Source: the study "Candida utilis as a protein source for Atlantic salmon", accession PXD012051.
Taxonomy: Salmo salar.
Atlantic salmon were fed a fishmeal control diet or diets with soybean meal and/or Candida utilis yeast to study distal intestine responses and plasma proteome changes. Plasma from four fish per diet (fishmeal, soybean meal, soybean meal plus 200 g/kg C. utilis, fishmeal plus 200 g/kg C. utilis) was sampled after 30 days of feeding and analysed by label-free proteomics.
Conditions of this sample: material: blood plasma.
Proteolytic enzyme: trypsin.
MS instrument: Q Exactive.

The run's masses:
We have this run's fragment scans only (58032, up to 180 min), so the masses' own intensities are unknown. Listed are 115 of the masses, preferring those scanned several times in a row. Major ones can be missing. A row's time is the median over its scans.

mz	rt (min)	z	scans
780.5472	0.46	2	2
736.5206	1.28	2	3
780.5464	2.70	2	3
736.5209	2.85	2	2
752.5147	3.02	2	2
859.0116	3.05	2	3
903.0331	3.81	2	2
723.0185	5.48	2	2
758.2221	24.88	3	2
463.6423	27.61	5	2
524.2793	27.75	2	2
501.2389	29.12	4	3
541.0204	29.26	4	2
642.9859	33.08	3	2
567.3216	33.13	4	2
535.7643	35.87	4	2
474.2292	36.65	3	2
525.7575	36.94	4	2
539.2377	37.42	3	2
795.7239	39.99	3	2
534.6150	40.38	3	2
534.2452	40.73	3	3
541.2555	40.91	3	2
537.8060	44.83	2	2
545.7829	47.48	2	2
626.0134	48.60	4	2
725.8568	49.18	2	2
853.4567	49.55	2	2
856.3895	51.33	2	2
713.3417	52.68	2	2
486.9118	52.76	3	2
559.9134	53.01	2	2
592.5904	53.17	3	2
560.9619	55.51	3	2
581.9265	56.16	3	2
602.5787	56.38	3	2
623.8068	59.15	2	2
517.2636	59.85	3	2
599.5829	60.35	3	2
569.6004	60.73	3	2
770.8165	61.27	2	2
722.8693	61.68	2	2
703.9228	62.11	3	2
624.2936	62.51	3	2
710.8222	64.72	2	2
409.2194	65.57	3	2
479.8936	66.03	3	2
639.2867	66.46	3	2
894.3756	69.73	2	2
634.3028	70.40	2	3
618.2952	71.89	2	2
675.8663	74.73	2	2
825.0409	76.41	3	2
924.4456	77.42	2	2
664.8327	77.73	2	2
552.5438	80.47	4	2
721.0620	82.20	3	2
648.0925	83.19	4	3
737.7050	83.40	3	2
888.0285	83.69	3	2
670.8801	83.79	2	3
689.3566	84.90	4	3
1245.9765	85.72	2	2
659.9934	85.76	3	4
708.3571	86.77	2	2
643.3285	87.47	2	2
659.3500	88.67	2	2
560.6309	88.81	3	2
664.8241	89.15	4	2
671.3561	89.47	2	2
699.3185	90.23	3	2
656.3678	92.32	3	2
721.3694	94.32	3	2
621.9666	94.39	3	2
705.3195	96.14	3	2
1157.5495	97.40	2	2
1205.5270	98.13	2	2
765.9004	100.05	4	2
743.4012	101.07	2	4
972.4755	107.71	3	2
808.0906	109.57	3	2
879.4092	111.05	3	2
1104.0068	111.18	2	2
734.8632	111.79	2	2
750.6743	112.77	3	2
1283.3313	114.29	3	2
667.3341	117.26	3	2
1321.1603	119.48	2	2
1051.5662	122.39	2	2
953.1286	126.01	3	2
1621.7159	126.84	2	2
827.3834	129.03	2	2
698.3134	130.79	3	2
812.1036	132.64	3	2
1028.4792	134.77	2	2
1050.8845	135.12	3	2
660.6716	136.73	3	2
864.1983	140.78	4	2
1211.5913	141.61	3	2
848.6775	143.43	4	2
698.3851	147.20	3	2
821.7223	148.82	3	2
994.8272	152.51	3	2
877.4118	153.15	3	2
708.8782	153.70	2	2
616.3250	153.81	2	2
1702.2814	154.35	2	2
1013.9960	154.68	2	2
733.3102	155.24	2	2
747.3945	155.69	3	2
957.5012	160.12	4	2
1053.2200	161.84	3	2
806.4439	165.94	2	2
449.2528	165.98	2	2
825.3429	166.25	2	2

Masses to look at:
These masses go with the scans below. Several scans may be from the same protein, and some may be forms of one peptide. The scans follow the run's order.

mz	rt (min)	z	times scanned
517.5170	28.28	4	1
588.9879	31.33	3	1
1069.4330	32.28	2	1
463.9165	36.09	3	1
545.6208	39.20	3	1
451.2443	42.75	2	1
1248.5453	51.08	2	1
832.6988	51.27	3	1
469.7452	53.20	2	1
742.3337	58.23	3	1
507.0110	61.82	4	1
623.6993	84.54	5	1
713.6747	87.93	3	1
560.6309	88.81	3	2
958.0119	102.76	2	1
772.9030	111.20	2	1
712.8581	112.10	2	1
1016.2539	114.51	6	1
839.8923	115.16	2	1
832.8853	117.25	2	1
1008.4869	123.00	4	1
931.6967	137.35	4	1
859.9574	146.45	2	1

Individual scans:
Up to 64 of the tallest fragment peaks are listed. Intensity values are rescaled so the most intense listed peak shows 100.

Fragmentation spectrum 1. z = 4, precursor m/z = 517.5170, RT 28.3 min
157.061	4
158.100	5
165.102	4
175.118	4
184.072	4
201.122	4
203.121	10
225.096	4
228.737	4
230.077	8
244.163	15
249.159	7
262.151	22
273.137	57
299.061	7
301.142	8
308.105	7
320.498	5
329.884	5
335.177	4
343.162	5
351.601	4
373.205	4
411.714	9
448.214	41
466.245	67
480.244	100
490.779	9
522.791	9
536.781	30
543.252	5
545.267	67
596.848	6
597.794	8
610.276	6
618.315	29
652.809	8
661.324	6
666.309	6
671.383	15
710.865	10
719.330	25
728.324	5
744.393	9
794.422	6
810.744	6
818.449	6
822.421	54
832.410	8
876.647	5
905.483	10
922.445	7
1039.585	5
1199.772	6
Ions assigned: 175.12 = y1 +R; 262.15 = y2 +S; 448.21 = y4 +GE; 545.27 = y5 +P; 273.14 = y5++; 719.33 = y7 +SS; 832.41 = y8 +L; 822.42 = b8; 411.71 = b8++; 480.24 = b9++ +H; 320.50 = b9+++; 536.78 = b10++ +I; 618.32 = b11++ +Y; 794.42 = a8; 201.12 = internal-LS
Call: GHRPTTTAHIYLSSPGESR (firm, 99%)
Source protein: Inhibin beta B chain (LOC106566127, A0A1S3LER5)

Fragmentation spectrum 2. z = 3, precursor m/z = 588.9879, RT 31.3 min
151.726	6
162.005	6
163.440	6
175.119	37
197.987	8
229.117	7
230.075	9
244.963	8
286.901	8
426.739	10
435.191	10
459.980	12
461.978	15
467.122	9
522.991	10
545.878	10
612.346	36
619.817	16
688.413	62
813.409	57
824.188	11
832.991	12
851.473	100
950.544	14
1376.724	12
Ions assigned: 175.12 = y1 +R; 688.41 = y6; 851.47 = y7 +Y; 950.54 = y8 +V; 813.41 = b8; 229.12 = internal-VE; 230.08 = internal-ND
Call: KVVEAGNDVYGNTIKR with an M+2 precursor (good, 90%)
Source protein: Metalloproteinase inhibitor 2 (TIMP2, B5X8G7)

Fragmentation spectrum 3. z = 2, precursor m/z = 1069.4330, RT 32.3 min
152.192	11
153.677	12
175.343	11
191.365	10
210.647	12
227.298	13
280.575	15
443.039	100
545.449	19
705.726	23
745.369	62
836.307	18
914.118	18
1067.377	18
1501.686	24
Ions assigned: 745.37 = y6; 1501.69 = y13
Call: C[+57.0215]GGSC[+57.0215]DGPSEEKEPC[+57.0215]VVDR (tentative, 60%)
Source protein: Properdin-like (LOC106572045, A0A1S3MDI6), if the peptide is right

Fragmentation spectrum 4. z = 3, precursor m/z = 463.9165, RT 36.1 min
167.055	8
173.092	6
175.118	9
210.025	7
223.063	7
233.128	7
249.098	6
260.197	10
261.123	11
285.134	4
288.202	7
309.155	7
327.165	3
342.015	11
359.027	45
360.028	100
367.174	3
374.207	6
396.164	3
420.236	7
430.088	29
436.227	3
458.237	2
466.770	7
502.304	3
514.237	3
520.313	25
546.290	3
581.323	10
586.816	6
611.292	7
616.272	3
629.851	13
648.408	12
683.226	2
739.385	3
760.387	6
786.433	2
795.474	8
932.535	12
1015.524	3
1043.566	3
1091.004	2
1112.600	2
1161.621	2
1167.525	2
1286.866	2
Ions assigned: 260.20 = y2 +LK; 520.31 = y4 +PY; 648.41 = y5 +K; 795.47 = y6 +F; 932.54 = y7 +H; 466.77 = y7++; 581.32 = y9++ +TQ; 629.85 = y10++ +P; 420.24 = y10+++; 502.30 = y4-H2O; 1043.57 = y8-NH3; 458.24 = parent-NH3+++; 309.16 = internal-PTQ-H2O; 327.17 = internal-PTQ; 367.17 = internal-TQH; 374.21 = internal-PYL; 514.24 = internal-TQHF; 611.29 = internal-PTQHF; 739.39 = internal-PTQHFK
Call: MPTQHFKPYLK (firm, 99%)
Source protein: Ectonucleotide pyrophosphatase/phosphodiesterase family member 2 (enpp2l, A0ABM3E2E4)

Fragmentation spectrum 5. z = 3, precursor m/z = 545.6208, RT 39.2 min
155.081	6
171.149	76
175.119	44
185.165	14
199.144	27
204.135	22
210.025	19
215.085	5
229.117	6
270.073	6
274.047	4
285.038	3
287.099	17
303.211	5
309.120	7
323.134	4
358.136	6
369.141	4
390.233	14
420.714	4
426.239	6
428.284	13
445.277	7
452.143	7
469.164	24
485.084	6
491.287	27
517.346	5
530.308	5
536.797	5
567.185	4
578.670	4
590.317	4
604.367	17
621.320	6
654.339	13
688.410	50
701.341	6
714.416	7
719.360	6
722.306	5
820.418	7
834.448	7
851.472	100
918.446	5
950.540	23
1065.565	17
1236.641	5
Ions assigned: 175.12 = y1 +R; 303.21 = y2 +K; 517.35 = y4 +TI; 688.41 = y6 +GN; 851.47 = y7 +Y; 426.24 = y7++; 950.54 = y8 +V; 1065.57 = y9 +D; 1236.64 = y11 +GN; 654.34 = y12++ +A; 199.14 = b2 +VV; 834.45 = y7-NH3; 171.15 = a2; 229.12 = internal-VE; 287.10 = internal-GND; 358.14 = internal-AGND
Call: VVEAGNDVYGNTIKR (firm, 99%)
Source protein: Metalloproteinase inhibitor 2 (TIMP2, B5X8G7)

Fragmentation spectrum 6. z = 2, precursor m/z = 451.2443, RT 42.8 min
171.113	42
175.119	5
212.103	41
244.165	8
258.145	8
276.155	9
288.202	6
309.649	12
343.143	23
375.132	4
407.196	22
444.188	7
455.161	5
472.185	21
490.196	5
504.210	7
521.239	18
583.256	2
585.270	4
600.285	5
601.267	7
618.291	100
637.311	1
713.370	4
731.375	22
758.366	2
Ions assigned: 276.16 = y2 +EK; 407.20 = y3 +M; 521.24 = y4 +N; 618.29 = y5 +P; 309.65 = y5++; 731.38 = y6 +I; 171.11 = b2 +AV; 258.15 = y2-H2O; 504.21 = y4-NH3; 600.29 = y5-H2O; 601.27 = y5-NH3; 713.37 = y6-H2O; 212.10 = internal-PN; 343.14 = internal-PNM; 375.13 = internal-NME; 472.19 = internal-PNME
Call: AVIPNMEK (firm, 99%)
Source protein: Ectonucleotide pyrophosphatase/phosphodiesterase family member 2 (enpp2l, A0ABM3E2E4)

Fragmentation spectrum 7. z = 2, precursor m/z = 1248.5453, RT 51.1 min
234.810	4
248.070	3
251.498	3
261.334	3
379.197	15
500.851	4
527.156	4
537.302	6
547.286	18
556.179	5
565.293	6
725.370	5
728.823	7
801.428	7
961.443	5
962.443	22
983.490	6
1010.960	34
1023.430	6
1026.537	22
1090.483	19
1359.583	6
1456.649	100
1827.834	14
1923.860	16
Ions assigned: 801.43 = y8; 961.44 = y9 +C[+57.0215]; 1090.48 = y10 +E; 1359.58 = y13 +PGD; 1456.65 = y14 +P; 728.82 = y14++; 1923.86 = y19; 962.44 = y19++; 1010.96 = y20++ +P; 248.07 = b2 +SC[+57.0215]; 556.18 = b5-NH3; 1023.43 = b10-NH3; 379.20 = internal-PPPS; 565.29 = internal-PPPSSV
Call: SC[+57.0215]NNPPPSSVPPGDEC[+57.0215]PGLGSNTR (good, 90%)
Source protein: Properdin-like (LOC106572045, A0A1S3MDI6)

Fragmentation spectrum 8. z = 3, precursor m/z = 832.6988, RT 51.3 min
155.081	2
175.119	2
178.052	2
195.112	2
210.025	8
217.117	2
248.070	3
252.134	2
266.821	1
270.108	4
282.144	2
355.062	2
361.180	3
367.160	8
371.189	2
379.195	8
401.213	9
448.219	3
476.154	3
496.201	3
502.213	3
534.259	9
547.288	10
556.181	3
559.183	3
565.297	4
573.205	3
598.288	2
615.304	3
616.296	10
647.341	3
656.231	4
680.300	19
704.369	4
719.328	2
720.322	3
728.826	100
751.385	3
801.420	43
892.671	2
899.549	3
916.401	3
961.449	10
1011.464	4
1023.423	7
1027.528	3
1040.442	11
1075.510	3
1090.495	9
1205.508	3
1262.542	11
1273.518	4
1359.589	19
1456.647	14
Same neutral mass as scan 7, at another charge and at about the same time. Shared peaks include scan 7's b2, y8, y9, y10, y13, y14 and y14++.
Ions assigned: 175.12 = y1 +R; 534.26 = y5; 647.34 = y6 +L; 704.37 = y7 +G; 801.42 = y8 +P; 401.21 = y8++; 961.45 = y9 +C[+57.0215]; 1090.50 = y10 +E; 1205.51 = y11 +D; 1262.54 = y12 +G; 1359.59 = y13 +P; 680.30 = y13++; 1456.65 = y14 +P; 728.83 = y14++; 248.07 = b2 +SC[+57.0215]; 476.15 = b4 +NN; 573.21 = b5 +P; 1040.44 = b10; 556.18 = b5-NH3; 1023.42 = b10-NH3; 155.08 = internal-PG; 195.11 = internal-PP; 252.13 = internal-PPG; 270.11 = internal-PGD; 282.14 = internal-PPS; 367.16 = internal-PPGD; 371.19 = internal-PSSV; 379.20 = internal-PPPS; 496.20 = internal-PPGDE; 559.18 = internal-PGDEC[+57.0215]; 565.30 = internal-PPPSSV; 656.23 = internal-PPGDEC[+57.0215]
Call: SC[+57.0215]NNPPPSSVPPGDEC[+57.0215]PGLGSNTR (firm, 99%)
Source protein: Properdin-like (LOC106572045, A0A1S3MDI6)

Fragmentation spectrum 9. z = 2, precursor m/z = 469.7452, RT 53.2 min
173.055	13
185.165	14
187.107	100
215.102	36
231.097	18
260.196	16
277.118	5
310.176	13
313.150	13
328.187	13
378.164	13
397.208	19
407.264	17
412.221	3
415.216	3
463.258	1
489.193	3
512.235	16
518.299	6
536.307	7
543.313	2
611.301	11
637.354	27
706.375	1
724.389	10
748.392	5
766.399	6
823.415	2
Ions assigned: 260.20 = y2 +IK; 407.26 = y3 +F; 536.31 = y4 +E; 637.35 = y5 +T; 766.40 = y6 +E; 518.30 = y4-H2O; 310.18 = y5-H2O++; 748.39 = y6-H2O; 378.16 = internal-TEF
Call: ATETEFIK (good, 95%)
Source protein: Testis-expressed protein 2 isoform X1 (LOC106601758, A0ABM3EK79)

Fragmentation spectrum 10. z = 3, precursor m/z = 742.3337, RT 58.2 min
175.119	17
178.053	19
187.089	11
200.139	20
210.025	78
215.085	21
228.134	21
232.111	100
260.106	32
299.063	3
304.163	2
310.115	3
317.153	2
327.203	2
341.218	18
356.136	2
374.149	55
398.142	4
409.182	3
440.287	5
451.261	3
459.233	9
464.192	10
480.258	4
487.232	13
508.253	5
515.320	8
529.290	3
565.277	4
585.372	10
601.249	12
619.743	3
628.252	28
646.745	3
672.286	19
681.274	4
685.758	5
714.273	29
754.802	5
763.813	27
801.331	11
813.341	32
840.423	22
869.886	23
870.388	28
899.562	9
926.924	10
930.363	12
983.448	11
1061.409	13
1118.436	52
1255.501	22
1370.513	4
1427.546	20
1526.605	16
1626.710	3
Ions assigned: 175.12 = y1 +R; 304.16 = y2 +E; 464.19 = y3 +C[+57.0215]; 601.25 = y4 +H; 672.29 = y5 +A; 801.33 = y6 +E; 930.36 = y7 +E; 1061.41 = y8 +M; 1118.44 = y9 +G; 1255.50 = y10 +H; 628.25 = y10++; 1370.51 = y11 +D; 685.76 = y11++; 1427.55 = y12 +G; 714.27 = y12++; 1526.61 = y13 +V; 763.81 = y13++; 813.34 = y14++ +V; 869.89 = y15++ +I; 983.45 = y17++ +NI; 260.11 = b2 +C[+57.0215]V; 374.15 = b3 +N; 487.23 = b4 +I; 619.74 = y10-NH3++; 754.80 = y13-H2O++; 356.14 = b3-H2O; 232.11 = a2; 200.14 = internal-NI-CO; 228.13 = internal-NI; 310.12 = internal-GDH; 327.20 = internal-VNI; 341.22 = internal-NII; 409.18 = internal-VGDH; 440.29 = internal-VNII; 870.39 = y15++ isotope
Call: C[+57.0215]VNIIVVGDHGMEEAHC[+57.0215]ER (firm, 99%)
Source protein: Ectonucleotide pyrophosphatase/phosphodiesterase family member 2 (enpp2l, A0ABM3E2E4)

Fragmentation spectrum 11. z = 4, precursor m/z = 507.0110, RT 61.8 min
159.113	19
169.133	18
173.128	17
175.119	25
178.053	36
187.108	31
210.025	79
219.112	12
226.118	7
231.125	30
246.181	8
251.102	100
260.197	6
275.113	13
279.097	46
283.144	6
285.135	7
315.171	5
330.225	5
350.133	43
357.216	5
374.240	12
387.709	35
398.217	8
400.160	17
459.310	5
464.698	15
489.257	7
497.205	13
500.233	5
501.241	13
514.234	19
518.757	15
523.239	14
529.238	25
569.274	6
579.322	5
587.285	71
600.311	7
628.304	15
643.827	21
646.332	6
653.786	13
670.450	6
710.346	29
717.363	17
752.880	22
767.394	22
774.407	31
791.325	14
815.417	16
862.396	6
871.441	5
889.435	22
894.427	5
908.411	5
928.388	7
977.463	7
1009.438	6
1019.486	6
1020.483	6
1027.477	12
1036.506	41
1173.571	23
Ions assigned: 246.18 = y2 +VK; 159.11 = y3++ +A; 774.41 = y7; 387.71 = y7++; 643.83 = y11++; 717.36 = y12++ +F; 752.88 = y13++ +A; 357.22 = b3 +LKD
Call: LKDYAFVHFEDRDAAVK with an M+1 precursor (fair, 80%)
Source protein: Heterogeneous nuclear ribonucleoprotein R isoform X2 (LOC106610675, A0A1S3SMP8), if the peptide is right

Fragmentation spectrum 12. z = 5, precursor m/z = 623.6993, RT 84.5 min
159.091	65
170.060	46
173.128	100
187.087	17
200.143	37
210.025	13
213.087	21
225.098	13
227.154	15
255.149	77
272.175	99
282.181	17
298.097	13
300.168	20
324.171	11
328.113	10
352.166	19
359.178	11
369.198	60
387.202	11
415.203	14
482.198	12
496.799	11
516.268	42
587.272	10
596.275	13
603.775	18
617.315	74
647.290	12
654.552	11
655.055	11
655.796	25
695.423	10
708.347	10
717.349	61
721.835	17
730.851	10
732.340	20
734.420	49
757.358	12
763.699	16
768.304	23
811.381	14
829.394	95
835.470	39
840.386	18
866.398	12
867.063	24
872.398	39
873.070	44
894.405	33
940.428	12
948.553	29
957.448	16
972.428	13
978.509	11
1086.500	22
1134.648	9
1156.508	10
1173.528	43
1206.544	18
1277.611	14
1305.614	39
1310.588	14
Ions assigned: 369.20 = y3 +GHR; 516.27 = y4 +F; 617.32 = y5 +T; 732.34 = y6 +D; 829.39 = y7 +P; 415.20 = y7++; 957.45 = y8 +Q; 1086.50 = y9 +E; 1173.53 = y10 +S; 587.27 = y10++; 1310.59 = y11 +H; 655.80 = y11++; 872.40 = y22+++; 300.17 = b2 +WL; 387.20 = b3 +S; 867.06 = b22+++; 352.17 = y3-NH3; 811.38 = y7-H2O; 940.43 = y8-NH3; 1156.51 = y10-NH3; 647.29 = y11-NH3++; 272.18 = a2; 213.09 = internal-PD; 225.10 = internal-HS; 328.11 = internal-PDD; 482.20 = internal-HSEQ; 159.09 = imm. W
Call: WLSLPDDERPYVYAVHSEQPDTFGHR (good, 90%)
Source protein: Ectonucleotide pyrophosphatase/phosphodiesterase family member 2 (enpp2l, A0ABM3E2E4)
Likely also present: ISVITPVYSIR, charge 2, m/z 624.37; its peaks: 734.42 = y6; 835.47 = y7; 948.55 = y8; 1134.65 = y10

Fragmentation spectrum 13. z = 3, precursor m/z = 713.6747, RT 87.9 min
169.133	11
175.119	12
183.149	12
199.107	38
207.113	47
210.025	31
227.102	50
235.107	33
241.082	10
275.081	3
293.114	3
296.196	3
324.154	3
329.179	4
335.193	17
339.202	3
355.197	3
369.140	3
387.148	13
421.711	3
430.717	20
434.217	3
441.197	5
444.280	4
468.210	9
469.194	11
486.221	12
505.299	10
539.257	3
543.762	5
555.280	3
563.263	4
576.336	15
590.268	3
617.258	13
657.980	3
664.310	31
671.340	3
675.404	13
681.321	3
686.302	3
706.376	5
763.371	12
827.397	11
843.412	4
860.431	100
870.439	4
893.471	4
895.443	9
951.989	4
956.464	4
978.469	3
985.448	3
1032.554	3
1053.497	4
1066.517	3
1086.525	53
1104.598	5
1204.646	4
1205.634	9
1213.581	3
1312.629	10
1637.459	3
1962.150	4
Ions assigned: 175.12 = y1 +R; 434.22 = y3 +C[+57.0215]V; 563.26 = y4 +E; 664.31 = y5 +T; 763.37 = y6 +V; 860.43 = y7 +P; 430.72 = y7++; 1086.53 = y9 +PE; 543.76 = y9++; 1312.63 = y11 +PE; 387.15 = b3 +QEE; 486.22 = b4 +V; 617.26 = b5 +M; 827.40 = b7 +PL; 1053.50 = b9 +PE; 843.41 = y7-NH3; 421.71 = y7-H2O++; 241.08 = b2-NH3; 369.14 = b3-H2O; 468.21 = b4-H2O; 469.19 = b4-NH3; 199.11 = internal-PE-CO; 227.10 = internal-PE; 324.15 = internal-PEP
Call: QEEVMPLPEPEPVTEC[+57.0215]VR (firm, 99%)
Source protein: Ectonucleotide pyrophosphatase/phosphodiesterase family member 2 (enpp2l, A0ABM3E2E4)

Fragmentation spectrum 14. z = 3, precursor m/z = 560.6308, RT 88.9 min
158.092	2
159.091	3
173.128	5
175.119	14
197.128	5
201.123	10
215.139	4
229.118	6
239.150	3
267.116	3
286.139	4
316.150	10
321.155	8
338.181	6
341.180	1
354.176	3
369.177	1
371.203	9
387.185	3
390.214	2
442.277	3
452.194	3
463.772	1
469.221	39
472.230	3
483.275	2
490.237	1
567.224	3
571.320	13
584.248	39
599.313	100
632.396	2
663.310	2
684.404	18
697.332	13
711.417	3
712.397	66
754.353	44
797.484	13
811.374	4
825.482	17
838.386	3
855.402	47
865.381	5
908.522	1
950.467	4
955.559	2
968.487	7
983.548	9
Ions assigned: 175.12 = y1 +R; 338.18 = y2 +Y; 469.22 = y3 +M; 584.25 = y4 +D; 697.33 = y5 +L; 754.35 = y6 +G; 855.40 = y7 +T; 968.49 = y8 +L; 371.20 = b3 +VRD; 599.31 = b5 +VE; 712.40 = b6 +I; 825.48 = b7 +L; 463.77 = b8++ +T; 983.55 = b9 +G; 158.09 = y1-NH3; 321.16 = y2-NH3; 452.19 = y3-NH3; 567.22 = y4-NH3; 950.47 = y8-H2O; 239.15 = b2-NH3; 354.18 = b3-NH3; 908.52 = b8-H2O; 483.28 = b9-H2O++; 571.32 = a5; 684.40 = a6; 797.48 = a7; 955.56 = a9; 197.13 = internal-LT-H2O; 201.12 = internal-VE-CO; 215.14 = internal-LT; 229.12 = internal-VE; 286.14 = internal-GLD; 387.19 = internal-TGLD
Call: VRDVEILTGLDMYR (firm, 99%)
Source protein: Ectonucleotide pyrophosphatase/phosphodiesterase family member 2 (enpp2l, A0ABM3E2E4)

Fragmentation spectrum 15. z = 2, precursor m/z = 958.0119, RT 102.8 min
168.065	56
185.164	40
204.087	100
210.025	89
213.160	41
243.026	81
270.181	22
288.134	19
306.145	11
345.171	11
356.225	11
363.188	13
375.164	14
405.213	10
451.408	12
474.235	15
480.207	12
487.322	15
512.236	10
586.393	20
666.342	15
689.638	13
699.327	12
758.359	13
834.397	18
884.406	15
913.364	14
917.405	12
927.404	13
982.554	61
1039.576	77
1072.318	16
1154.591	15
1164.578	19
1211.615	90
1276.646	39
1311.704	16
Ions assigned: 487.32 = y4; 586.39 = y5 +V; 982.55 = y9; 1039.58 = y10 +G; 1154.59 = y11 +D; 1211.62 = y12 +G; 213.16 = b2 +VL; 270.18 = b3 +G; 356.23 = y3-H2O; 185.16 = a2; 288.13 = internal-GFT-H2O; 306.15 = internal-GFT
Call: VLGFTSVGDGPPSDVLQVK (good, 90%)
Source protein: Receptor-type tyrosine-protein phosphatase F (LOC106569653, A0ABM3CV27)

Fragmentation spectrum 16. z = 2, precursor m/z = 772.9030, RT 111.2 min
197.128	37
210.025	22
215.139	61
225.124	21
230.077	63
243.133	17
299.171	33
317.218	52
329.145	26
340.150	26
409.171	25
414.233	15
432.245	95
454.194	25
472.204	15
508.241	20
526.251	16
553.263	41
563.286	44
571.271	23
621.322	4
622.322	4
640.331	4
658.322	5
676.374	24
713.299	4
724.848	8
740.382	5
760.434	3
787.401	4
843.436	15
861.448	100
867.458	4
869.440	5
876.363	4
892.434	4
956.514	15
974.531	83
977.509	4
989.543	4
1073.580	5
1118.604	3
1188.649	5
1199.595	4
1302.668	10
Ions assigned: 317.22 = y3 +GLK; 432.25 = y4 +N[+0.9840]; 563.29 = y5 +M; 676.37 = y6 +L; 861.45 = y8 +GQ; 974.53 = y9 +I; 1302.67 = y12 +DNV; 243.13 = b2 +EI; 472.20 = b4 +DN; 571.27 = b5 +V; 869.44 = b8 +IGQ; 414.23 = y4-H2O; 787.40 = y7-NH3; 225.12 = b2-H2O; 340.15 = b3-H2O; 454.19 = b4-H2O; 553.26 = b5-H2O; 215.14 = a2; 230.08 = internal-DN; 299.17 = internal-IGQ; 329.15 = internal-DNV
Call: EIDNVIGQLMN[+0.9840]GLK (firm, 99%)
Source protein: Ectonucleotide pyrophosphatase/phosphodiesterase family member 2 (enpp2l, A0ABM3E2E4)

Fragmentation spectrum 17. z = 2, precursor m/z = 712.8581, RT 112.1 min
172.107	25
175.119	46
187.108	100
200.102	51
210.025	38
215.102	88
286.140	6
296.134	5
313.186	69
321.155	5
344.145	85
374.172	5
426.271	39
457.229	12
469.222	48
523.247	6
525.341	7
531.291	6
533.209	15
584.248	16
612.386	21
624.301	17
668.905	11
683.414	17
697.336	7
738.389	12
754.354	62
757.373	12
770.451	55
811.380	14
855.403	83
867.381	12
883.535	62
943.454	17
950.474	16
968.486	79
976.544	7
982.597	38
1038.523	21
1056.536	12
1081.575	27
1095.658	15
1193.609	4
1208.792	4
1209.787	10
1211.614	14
Against scan 14, the neutral mass is about 255.17 Da lighter. Recurring here: scan 14's y1, y3, y4, y5, y6, y7 and y8. Moved by the same mass: scan 14's b5 to 344.15 (b3 here), b6 to 457.23 (b4 here).
Ions assigned: 175.12 = y1 +R; 469.22 = y3 +MY; 584.25 = y4 +D; 697.34 = y5 +L; 754.35 = y6 +G; 855.40 = y7 +T; 968.49 = y8 +L; 1081.58 = y9 +I; 215.10 = b2 +DV; 344.15 = b3 +E; 457.23 = b4 +I; 321.16 = y2-NH3; 950.47 = y8-H2O; 187.11 = a2; 286.14 = internal-GLD
Call: DVEILTGLDMYR (firm, 99%)
Source protein: Ectonucleotide pyrophosphatase/phosphodiesterase family member 2 (enpp2l, A0ABM3E2E4)

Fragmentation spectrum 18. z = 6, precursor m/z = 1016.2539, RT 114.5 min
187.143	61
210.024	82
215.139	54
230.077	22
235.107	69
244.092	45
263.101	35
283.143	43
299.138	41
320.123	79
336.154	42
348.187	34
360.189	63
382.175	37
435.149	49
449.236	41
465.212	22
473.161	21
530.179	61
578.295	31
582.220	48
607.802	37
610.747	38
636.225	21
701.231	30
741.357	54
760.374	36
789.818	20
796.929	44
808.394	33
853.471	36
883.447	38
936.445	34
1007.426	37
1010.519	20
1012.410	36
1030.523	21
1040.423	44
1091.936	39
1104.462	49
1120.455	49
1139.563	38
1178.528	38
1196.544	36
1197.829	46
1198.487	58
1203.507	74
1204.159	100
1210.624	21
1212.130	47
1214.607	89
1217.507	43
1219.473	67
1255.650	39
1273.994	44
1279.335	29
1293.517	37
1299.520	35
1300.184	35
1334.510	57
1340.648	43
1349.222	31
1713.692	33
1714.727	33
Ions assigned: none
Call: unassigned

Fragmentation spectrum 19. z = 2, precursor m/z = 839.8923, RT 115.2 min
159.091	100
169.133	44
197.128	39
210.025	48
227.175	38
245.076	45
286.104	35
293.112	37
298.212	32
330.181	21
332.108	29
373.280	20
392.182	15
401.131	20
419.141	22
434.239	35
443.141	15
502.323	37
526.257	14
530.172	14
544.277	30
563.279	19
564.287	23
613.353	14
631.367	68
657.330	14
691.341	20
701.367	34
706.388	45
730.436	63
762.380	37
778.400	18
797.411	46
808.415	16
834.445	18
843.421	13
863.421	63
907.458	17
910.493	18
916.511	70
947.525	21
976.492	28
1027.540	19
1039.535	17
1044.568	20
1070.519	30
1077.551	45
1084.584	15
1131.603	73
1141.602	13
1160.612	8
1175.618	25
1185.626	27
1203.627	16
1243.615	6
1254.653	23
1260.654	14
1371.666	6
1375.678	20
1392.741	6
Ions assigned: 373.28 = y3 +LLK; 502.32 = y4 +E; 631.37 = y5 +E; 730.44 = y6 +V; 916.51 = y7 +W; 1044.57 = y8 +Q; 1131.60 = y9 +S; 1260.65 = y10 +E; 1375.68 = y11 +D; 419.14 = b4; 613.35 = y5-H2O; 1027.54 = y8-NH3; 1243.62 = y10-NH3; 286.10 = b3-H2O; 401.13 = b4-H2O; 530.17 = b5-H2O; 332.11 = internal-SED; 159.09 = imm. W
Call: SSEDESQWVEELLK (firm, 99%)
Source protein: a variant or close relative of Ectonucleotide pyrophosphatase/phosphodiesterase family member 2 (enpp2l, A0ABM3E2E4)

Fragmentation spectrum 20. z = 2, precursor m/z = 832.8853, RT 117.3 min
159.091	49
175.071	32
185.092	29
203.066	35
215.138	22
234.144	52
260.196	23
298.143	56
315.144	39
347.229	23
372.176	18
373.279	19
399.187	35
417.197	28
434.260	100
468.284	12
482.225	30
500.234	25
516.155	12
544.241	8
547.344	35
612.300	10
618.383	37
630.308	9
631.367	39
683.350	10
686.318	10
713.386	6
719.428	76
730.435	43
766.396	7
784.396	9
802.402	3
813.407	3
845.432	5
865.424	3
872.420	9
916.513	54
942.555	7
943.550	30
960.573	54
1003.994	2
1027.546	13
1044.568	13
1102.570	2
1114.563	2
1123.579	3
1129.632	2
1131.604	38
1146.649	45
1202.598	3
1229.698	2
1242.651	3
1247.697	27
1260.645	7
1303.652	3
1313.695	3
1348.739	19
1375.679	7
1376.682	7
Ions assigned: 260.20 = y2 +LK; 373.28 = y3 +L; 631.37 = y5 +EE; 730.44 = y6 +V; 916.51 = y7 +W; 1044.57 = y8 +Q; 1131.60 = y9 +S; 1260.65 = y10 +E; 1375.68 = y11 +D; 175.07 = b2 +SS; 1027.55 = y8-NH3; 1114.56 = y9-NH3; 1242.65 = y10-H2O; 516.16 = b5-H2O; 372.18 = internal-EEL; 544.24 = internal-WVEE; 159.09 = imm. W; 1376.68 = y11 isotope
Call: SSDDESQWVEELLK (firm, 99%)
Source protein: Ectonucleotide pyrophosphatase/phosphodiesterase family member 2 (enpp2l, A0ABM3E2E4)
Likely also present: DSITTWQITAISLSK, charge 2, m/z 832.45; its peaks: 203.07 = b2; 234.14 = y2; 347.23 = y3; 417.20 = b4; 434.26 = y4; 547.34 = y5; 618.38 = y6; 719.43 = y7; 960.57 = y9; 1146.65 = y10; 1247.70 = y11; 1348.74 = y12

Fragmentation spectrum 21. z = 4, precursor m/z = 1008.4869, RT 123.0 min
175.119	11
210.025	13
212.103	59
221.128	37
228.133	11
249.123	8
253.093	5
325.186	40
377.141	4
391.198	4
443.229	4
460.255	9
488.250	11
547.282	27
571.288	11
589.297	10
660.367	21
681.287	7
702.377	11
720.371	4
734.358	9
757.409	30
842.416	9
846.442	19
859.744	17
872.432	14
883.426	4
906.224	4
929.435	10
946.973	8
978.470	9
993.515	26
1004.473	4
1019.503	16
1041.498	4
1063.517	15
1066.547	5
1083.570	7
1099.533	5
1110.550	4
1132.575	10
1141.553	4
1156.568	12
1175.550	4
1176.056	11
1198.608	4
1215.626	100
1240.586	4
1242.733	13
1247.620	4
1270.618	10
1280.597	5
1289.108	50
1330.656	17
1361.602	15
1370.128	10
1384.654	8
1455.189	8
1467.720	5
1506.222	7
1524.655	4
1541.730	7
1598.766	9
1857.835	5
Ions assigned: 175.12 = y1 +R; 757.41 = y6; 872.43 = y7 +D; 1019.50 = y8 +F; 1215.63 = y10 +PV; 1330.66 = y11 +D; 1467.72 = y12 +H; 734.36 = y12++; 1598.77 = y13 +M; 978.47 = y17++; 1063.52 = y19++ +GI; 1175.55 = y21++ +SH; 1370.13 = y24++ +YPE; 1455.19 = y26++ +GL; 249.12 = b2 +TF; 1198.61 = y10-NH3; 1361.60 = y24-NH3++; 221.13 = a2; 325.19 = internal-PNL; 391.20 = internal-NLY; 488.25 = internal-PNLY; 589.30 = internal-PNLYT; 702.38 = internal-PNLYTL; 1176.06 = y21++ isotope
Call: TFPNLYTLATGLYPESHGIVGNSMHDPVFDANFHLR (good, 90%)
Source protein: a variant or close relative of Ectonucleotide pyrophosphatase/phosphodiesterase family member 2 (enpp2l, A0ABM3E2E4)

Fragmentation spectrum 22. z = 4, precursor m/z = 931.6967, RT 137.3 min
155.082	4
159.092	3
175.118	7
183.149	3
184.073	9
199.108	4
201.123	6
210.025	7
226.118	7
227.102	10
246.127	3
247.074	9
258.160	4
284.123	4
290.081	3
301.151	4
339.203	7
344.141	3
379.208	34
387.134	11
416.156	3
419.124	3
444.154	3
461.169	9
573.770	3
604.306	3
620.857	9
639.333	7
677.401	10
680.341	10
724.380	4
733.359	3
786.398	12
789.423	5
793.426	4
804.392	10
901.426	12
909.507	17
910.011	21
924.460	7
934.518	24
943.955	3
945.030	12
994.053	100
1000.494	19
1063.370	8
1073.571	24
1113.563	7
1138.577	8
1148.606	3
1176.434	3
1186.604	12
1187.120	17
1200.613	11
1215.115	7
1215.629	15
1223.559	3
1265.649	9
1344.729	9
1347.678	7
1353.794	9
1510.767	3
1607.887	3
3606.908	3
Ions assigned: 175.12 = y1 +R; 379.21 = y3 +GF; 680.34 = y6 +SVD; 793.43 = y7 +L; 924.46 = y8 +M; 1344.73 = y12; 909.51 = y16++; 945.03 = y17++ +A; 1073.57 = y19++ +C[+57.0215]P; 1186.60 = y21++ +PE; 1215.12 = y22++ +G; 1265.65 = y23++ +T; 226.12 = internal-PAG; 284.12 = internal-GPE; 387.13 = internal-PEC[+57.0215]; 419.12 = internal-EC[+57.0215]E; 444.15 = internal-GPEC[+57.0215]; 159.09 = imm. W; 910.01 = y16++ isotope
Call: W[+15.9949]VDDEC[+57.0215]EEITGPEC[+57.0215]PAGFIRPPLIMLSVDGFR with an M+2 precursor (good, 85%)
Source protein: Ectonucleotide pyrophosphatase/phosphodiesterase family member 2 (enpp2l, A0ABM3E2E4)

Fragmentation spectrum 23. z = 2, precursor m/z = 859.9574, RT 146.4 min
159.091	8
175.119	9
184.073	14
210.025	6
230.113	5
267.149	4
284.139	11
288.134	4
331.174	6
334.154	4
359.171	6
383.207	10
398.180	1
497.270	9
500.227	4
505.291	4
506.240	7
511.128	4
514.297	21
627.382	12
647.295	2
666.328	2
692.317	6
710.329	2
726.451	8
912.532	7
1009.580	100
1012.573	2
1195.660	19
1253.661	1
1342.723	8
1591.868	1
Ions assigned: 175.12 = y1 +R; 514.30 = y4 +PLE; 627.38 = y5 +I; 726.45 = y6 +V; 912.53 = y7 +W; 1009.58 = y8 +P; 505.29 = y8++; 1195.66 = y9 +W; 1342.72 = y10 +F; 230.11 = b3 +AGT; 710.33 = b6 +FFW; 497.27 = y4-NH3; 359.17 = b4-H2O; 506.24 = b5-H2O; 692.32 = b6-H2O; 284.14 = internal-WP; 334.15 = internal-FW; 383.21 = internal-PWV; 159.09 = imm. W
Call: AGTFFWPWVIPLER (firm, 99%)
Source protein: Ectonucleotide pyrophosphatase/phosphodiesterase family member 2 (enpp2l, A0ABM3E2E4)

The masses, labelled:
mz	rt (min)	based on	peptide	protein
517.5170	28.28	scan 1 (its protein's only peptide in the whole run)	GHRPTTTAHIYLSSPGESR	Inhibin beta B chain (A0A1S3LER5) (rests on one peptide)
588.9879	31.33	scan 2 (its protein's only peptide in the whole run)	KVVEAGNDVYGNTIKR with an M+2 precursor	TIMP2 (rests on one peptide)
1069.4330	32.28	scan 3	C[+57.0215]GGSC[+57.0215]DGPSEEKEPC[+57.0215]VVDR (uncertain)	Properdin-like (A0A1S3MDI6), if the peptide is right
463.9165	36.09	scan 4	MPTQHFKPYLK	enpp2l
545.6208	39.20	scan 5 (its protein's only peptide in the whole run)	VVEAGNDVYGNTIKR	TIMP2 (rests on one peptide)
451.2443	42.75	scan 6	AVIPNMEK	enpp2l
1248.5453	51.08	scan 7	SC[+57.0215]NNPPPSSVPPGDEC[+57.0215]PGLGSNTR	Properdin-like (A0A1S3MDI6)
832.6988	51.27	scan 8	SC[+57.0215]NNPPPSSVPPGDEC[+57.0215]PGLGSNTR	Properdin-like (A0A1S3MDI6)
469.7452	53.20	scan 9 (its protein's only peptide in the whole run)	ATETEFIK	Testis-expressed protein 2 isoform X1 (A0ABM3EK79) (rests on one peptide)
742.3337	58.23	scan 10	C[+57.0215]VNIIVVGDHGMEEAHC[+57.0215]ER	enpp2l
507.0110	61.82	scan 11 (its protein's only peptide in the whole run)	LKDYAFVHFEDRDAAVK with an M+1 precursor (uncertain)	Heterogeneous nuclear ribonucleoprotein R isoform X2 (A0A1S3SMP8), if the peptide is right (rests on one peptide)
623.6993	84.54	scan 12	WLSLPDDERPYVYAVHSEQPDTFGHR	enpp2l
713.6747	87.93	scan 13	QEEVMPLPEPEPVTEC[+57.0215]VR	enpp2l
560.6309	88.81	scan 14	VRDVEILTGLDMYR	enpp2l
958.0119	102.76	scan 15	VLGFTSVGDGPPSDVLQVK	Receptor-type tyrosine-protein phosphatase F (A0ABM3CV27)
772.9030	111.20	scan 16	EIDNVIGQLMN[+0.9840]GLK	enpp2l
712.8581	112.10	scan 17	DVEILTGLDMYR	enpp2l
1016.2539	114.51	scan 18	unassigned	-
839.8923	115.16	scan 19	SSEDESQWVEELLK	a variant or close relative of enpp2l
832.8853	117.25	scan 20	SSDDESQWVEELLK	enpp2l
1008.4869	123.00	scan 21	TFPNLYTLATGLYPESHGIVGNSMHDPVFDANFHLR	a variant or close relative of enpp2l
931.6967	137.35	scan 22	W[+15.9949]VDDEC[+57.0215]EEITGPEC[+57.0215]PAGFIRPPLIMLSVDGFR with an M+2 precursor	enpp2l
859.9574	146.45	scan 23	AGTFFWPWVIPLER	enpp2l

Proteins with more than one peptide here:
- Scans 2 and 5: 2 peptides of Metalloproteinase inhibitor 2 (TIMP2, B5X8G7). These scans cover residues 53-68 of its 220 residues.
- Scans 4, 6, 10, 12, 13, 14, 16, 17, 19, 20, 21, 22 and 23: 13 peptides of Ectonucleotide pyrophosphatase/phosphodiesterase family member 2 (enpp2l, A0ABM3E2E4) or of its close relatives.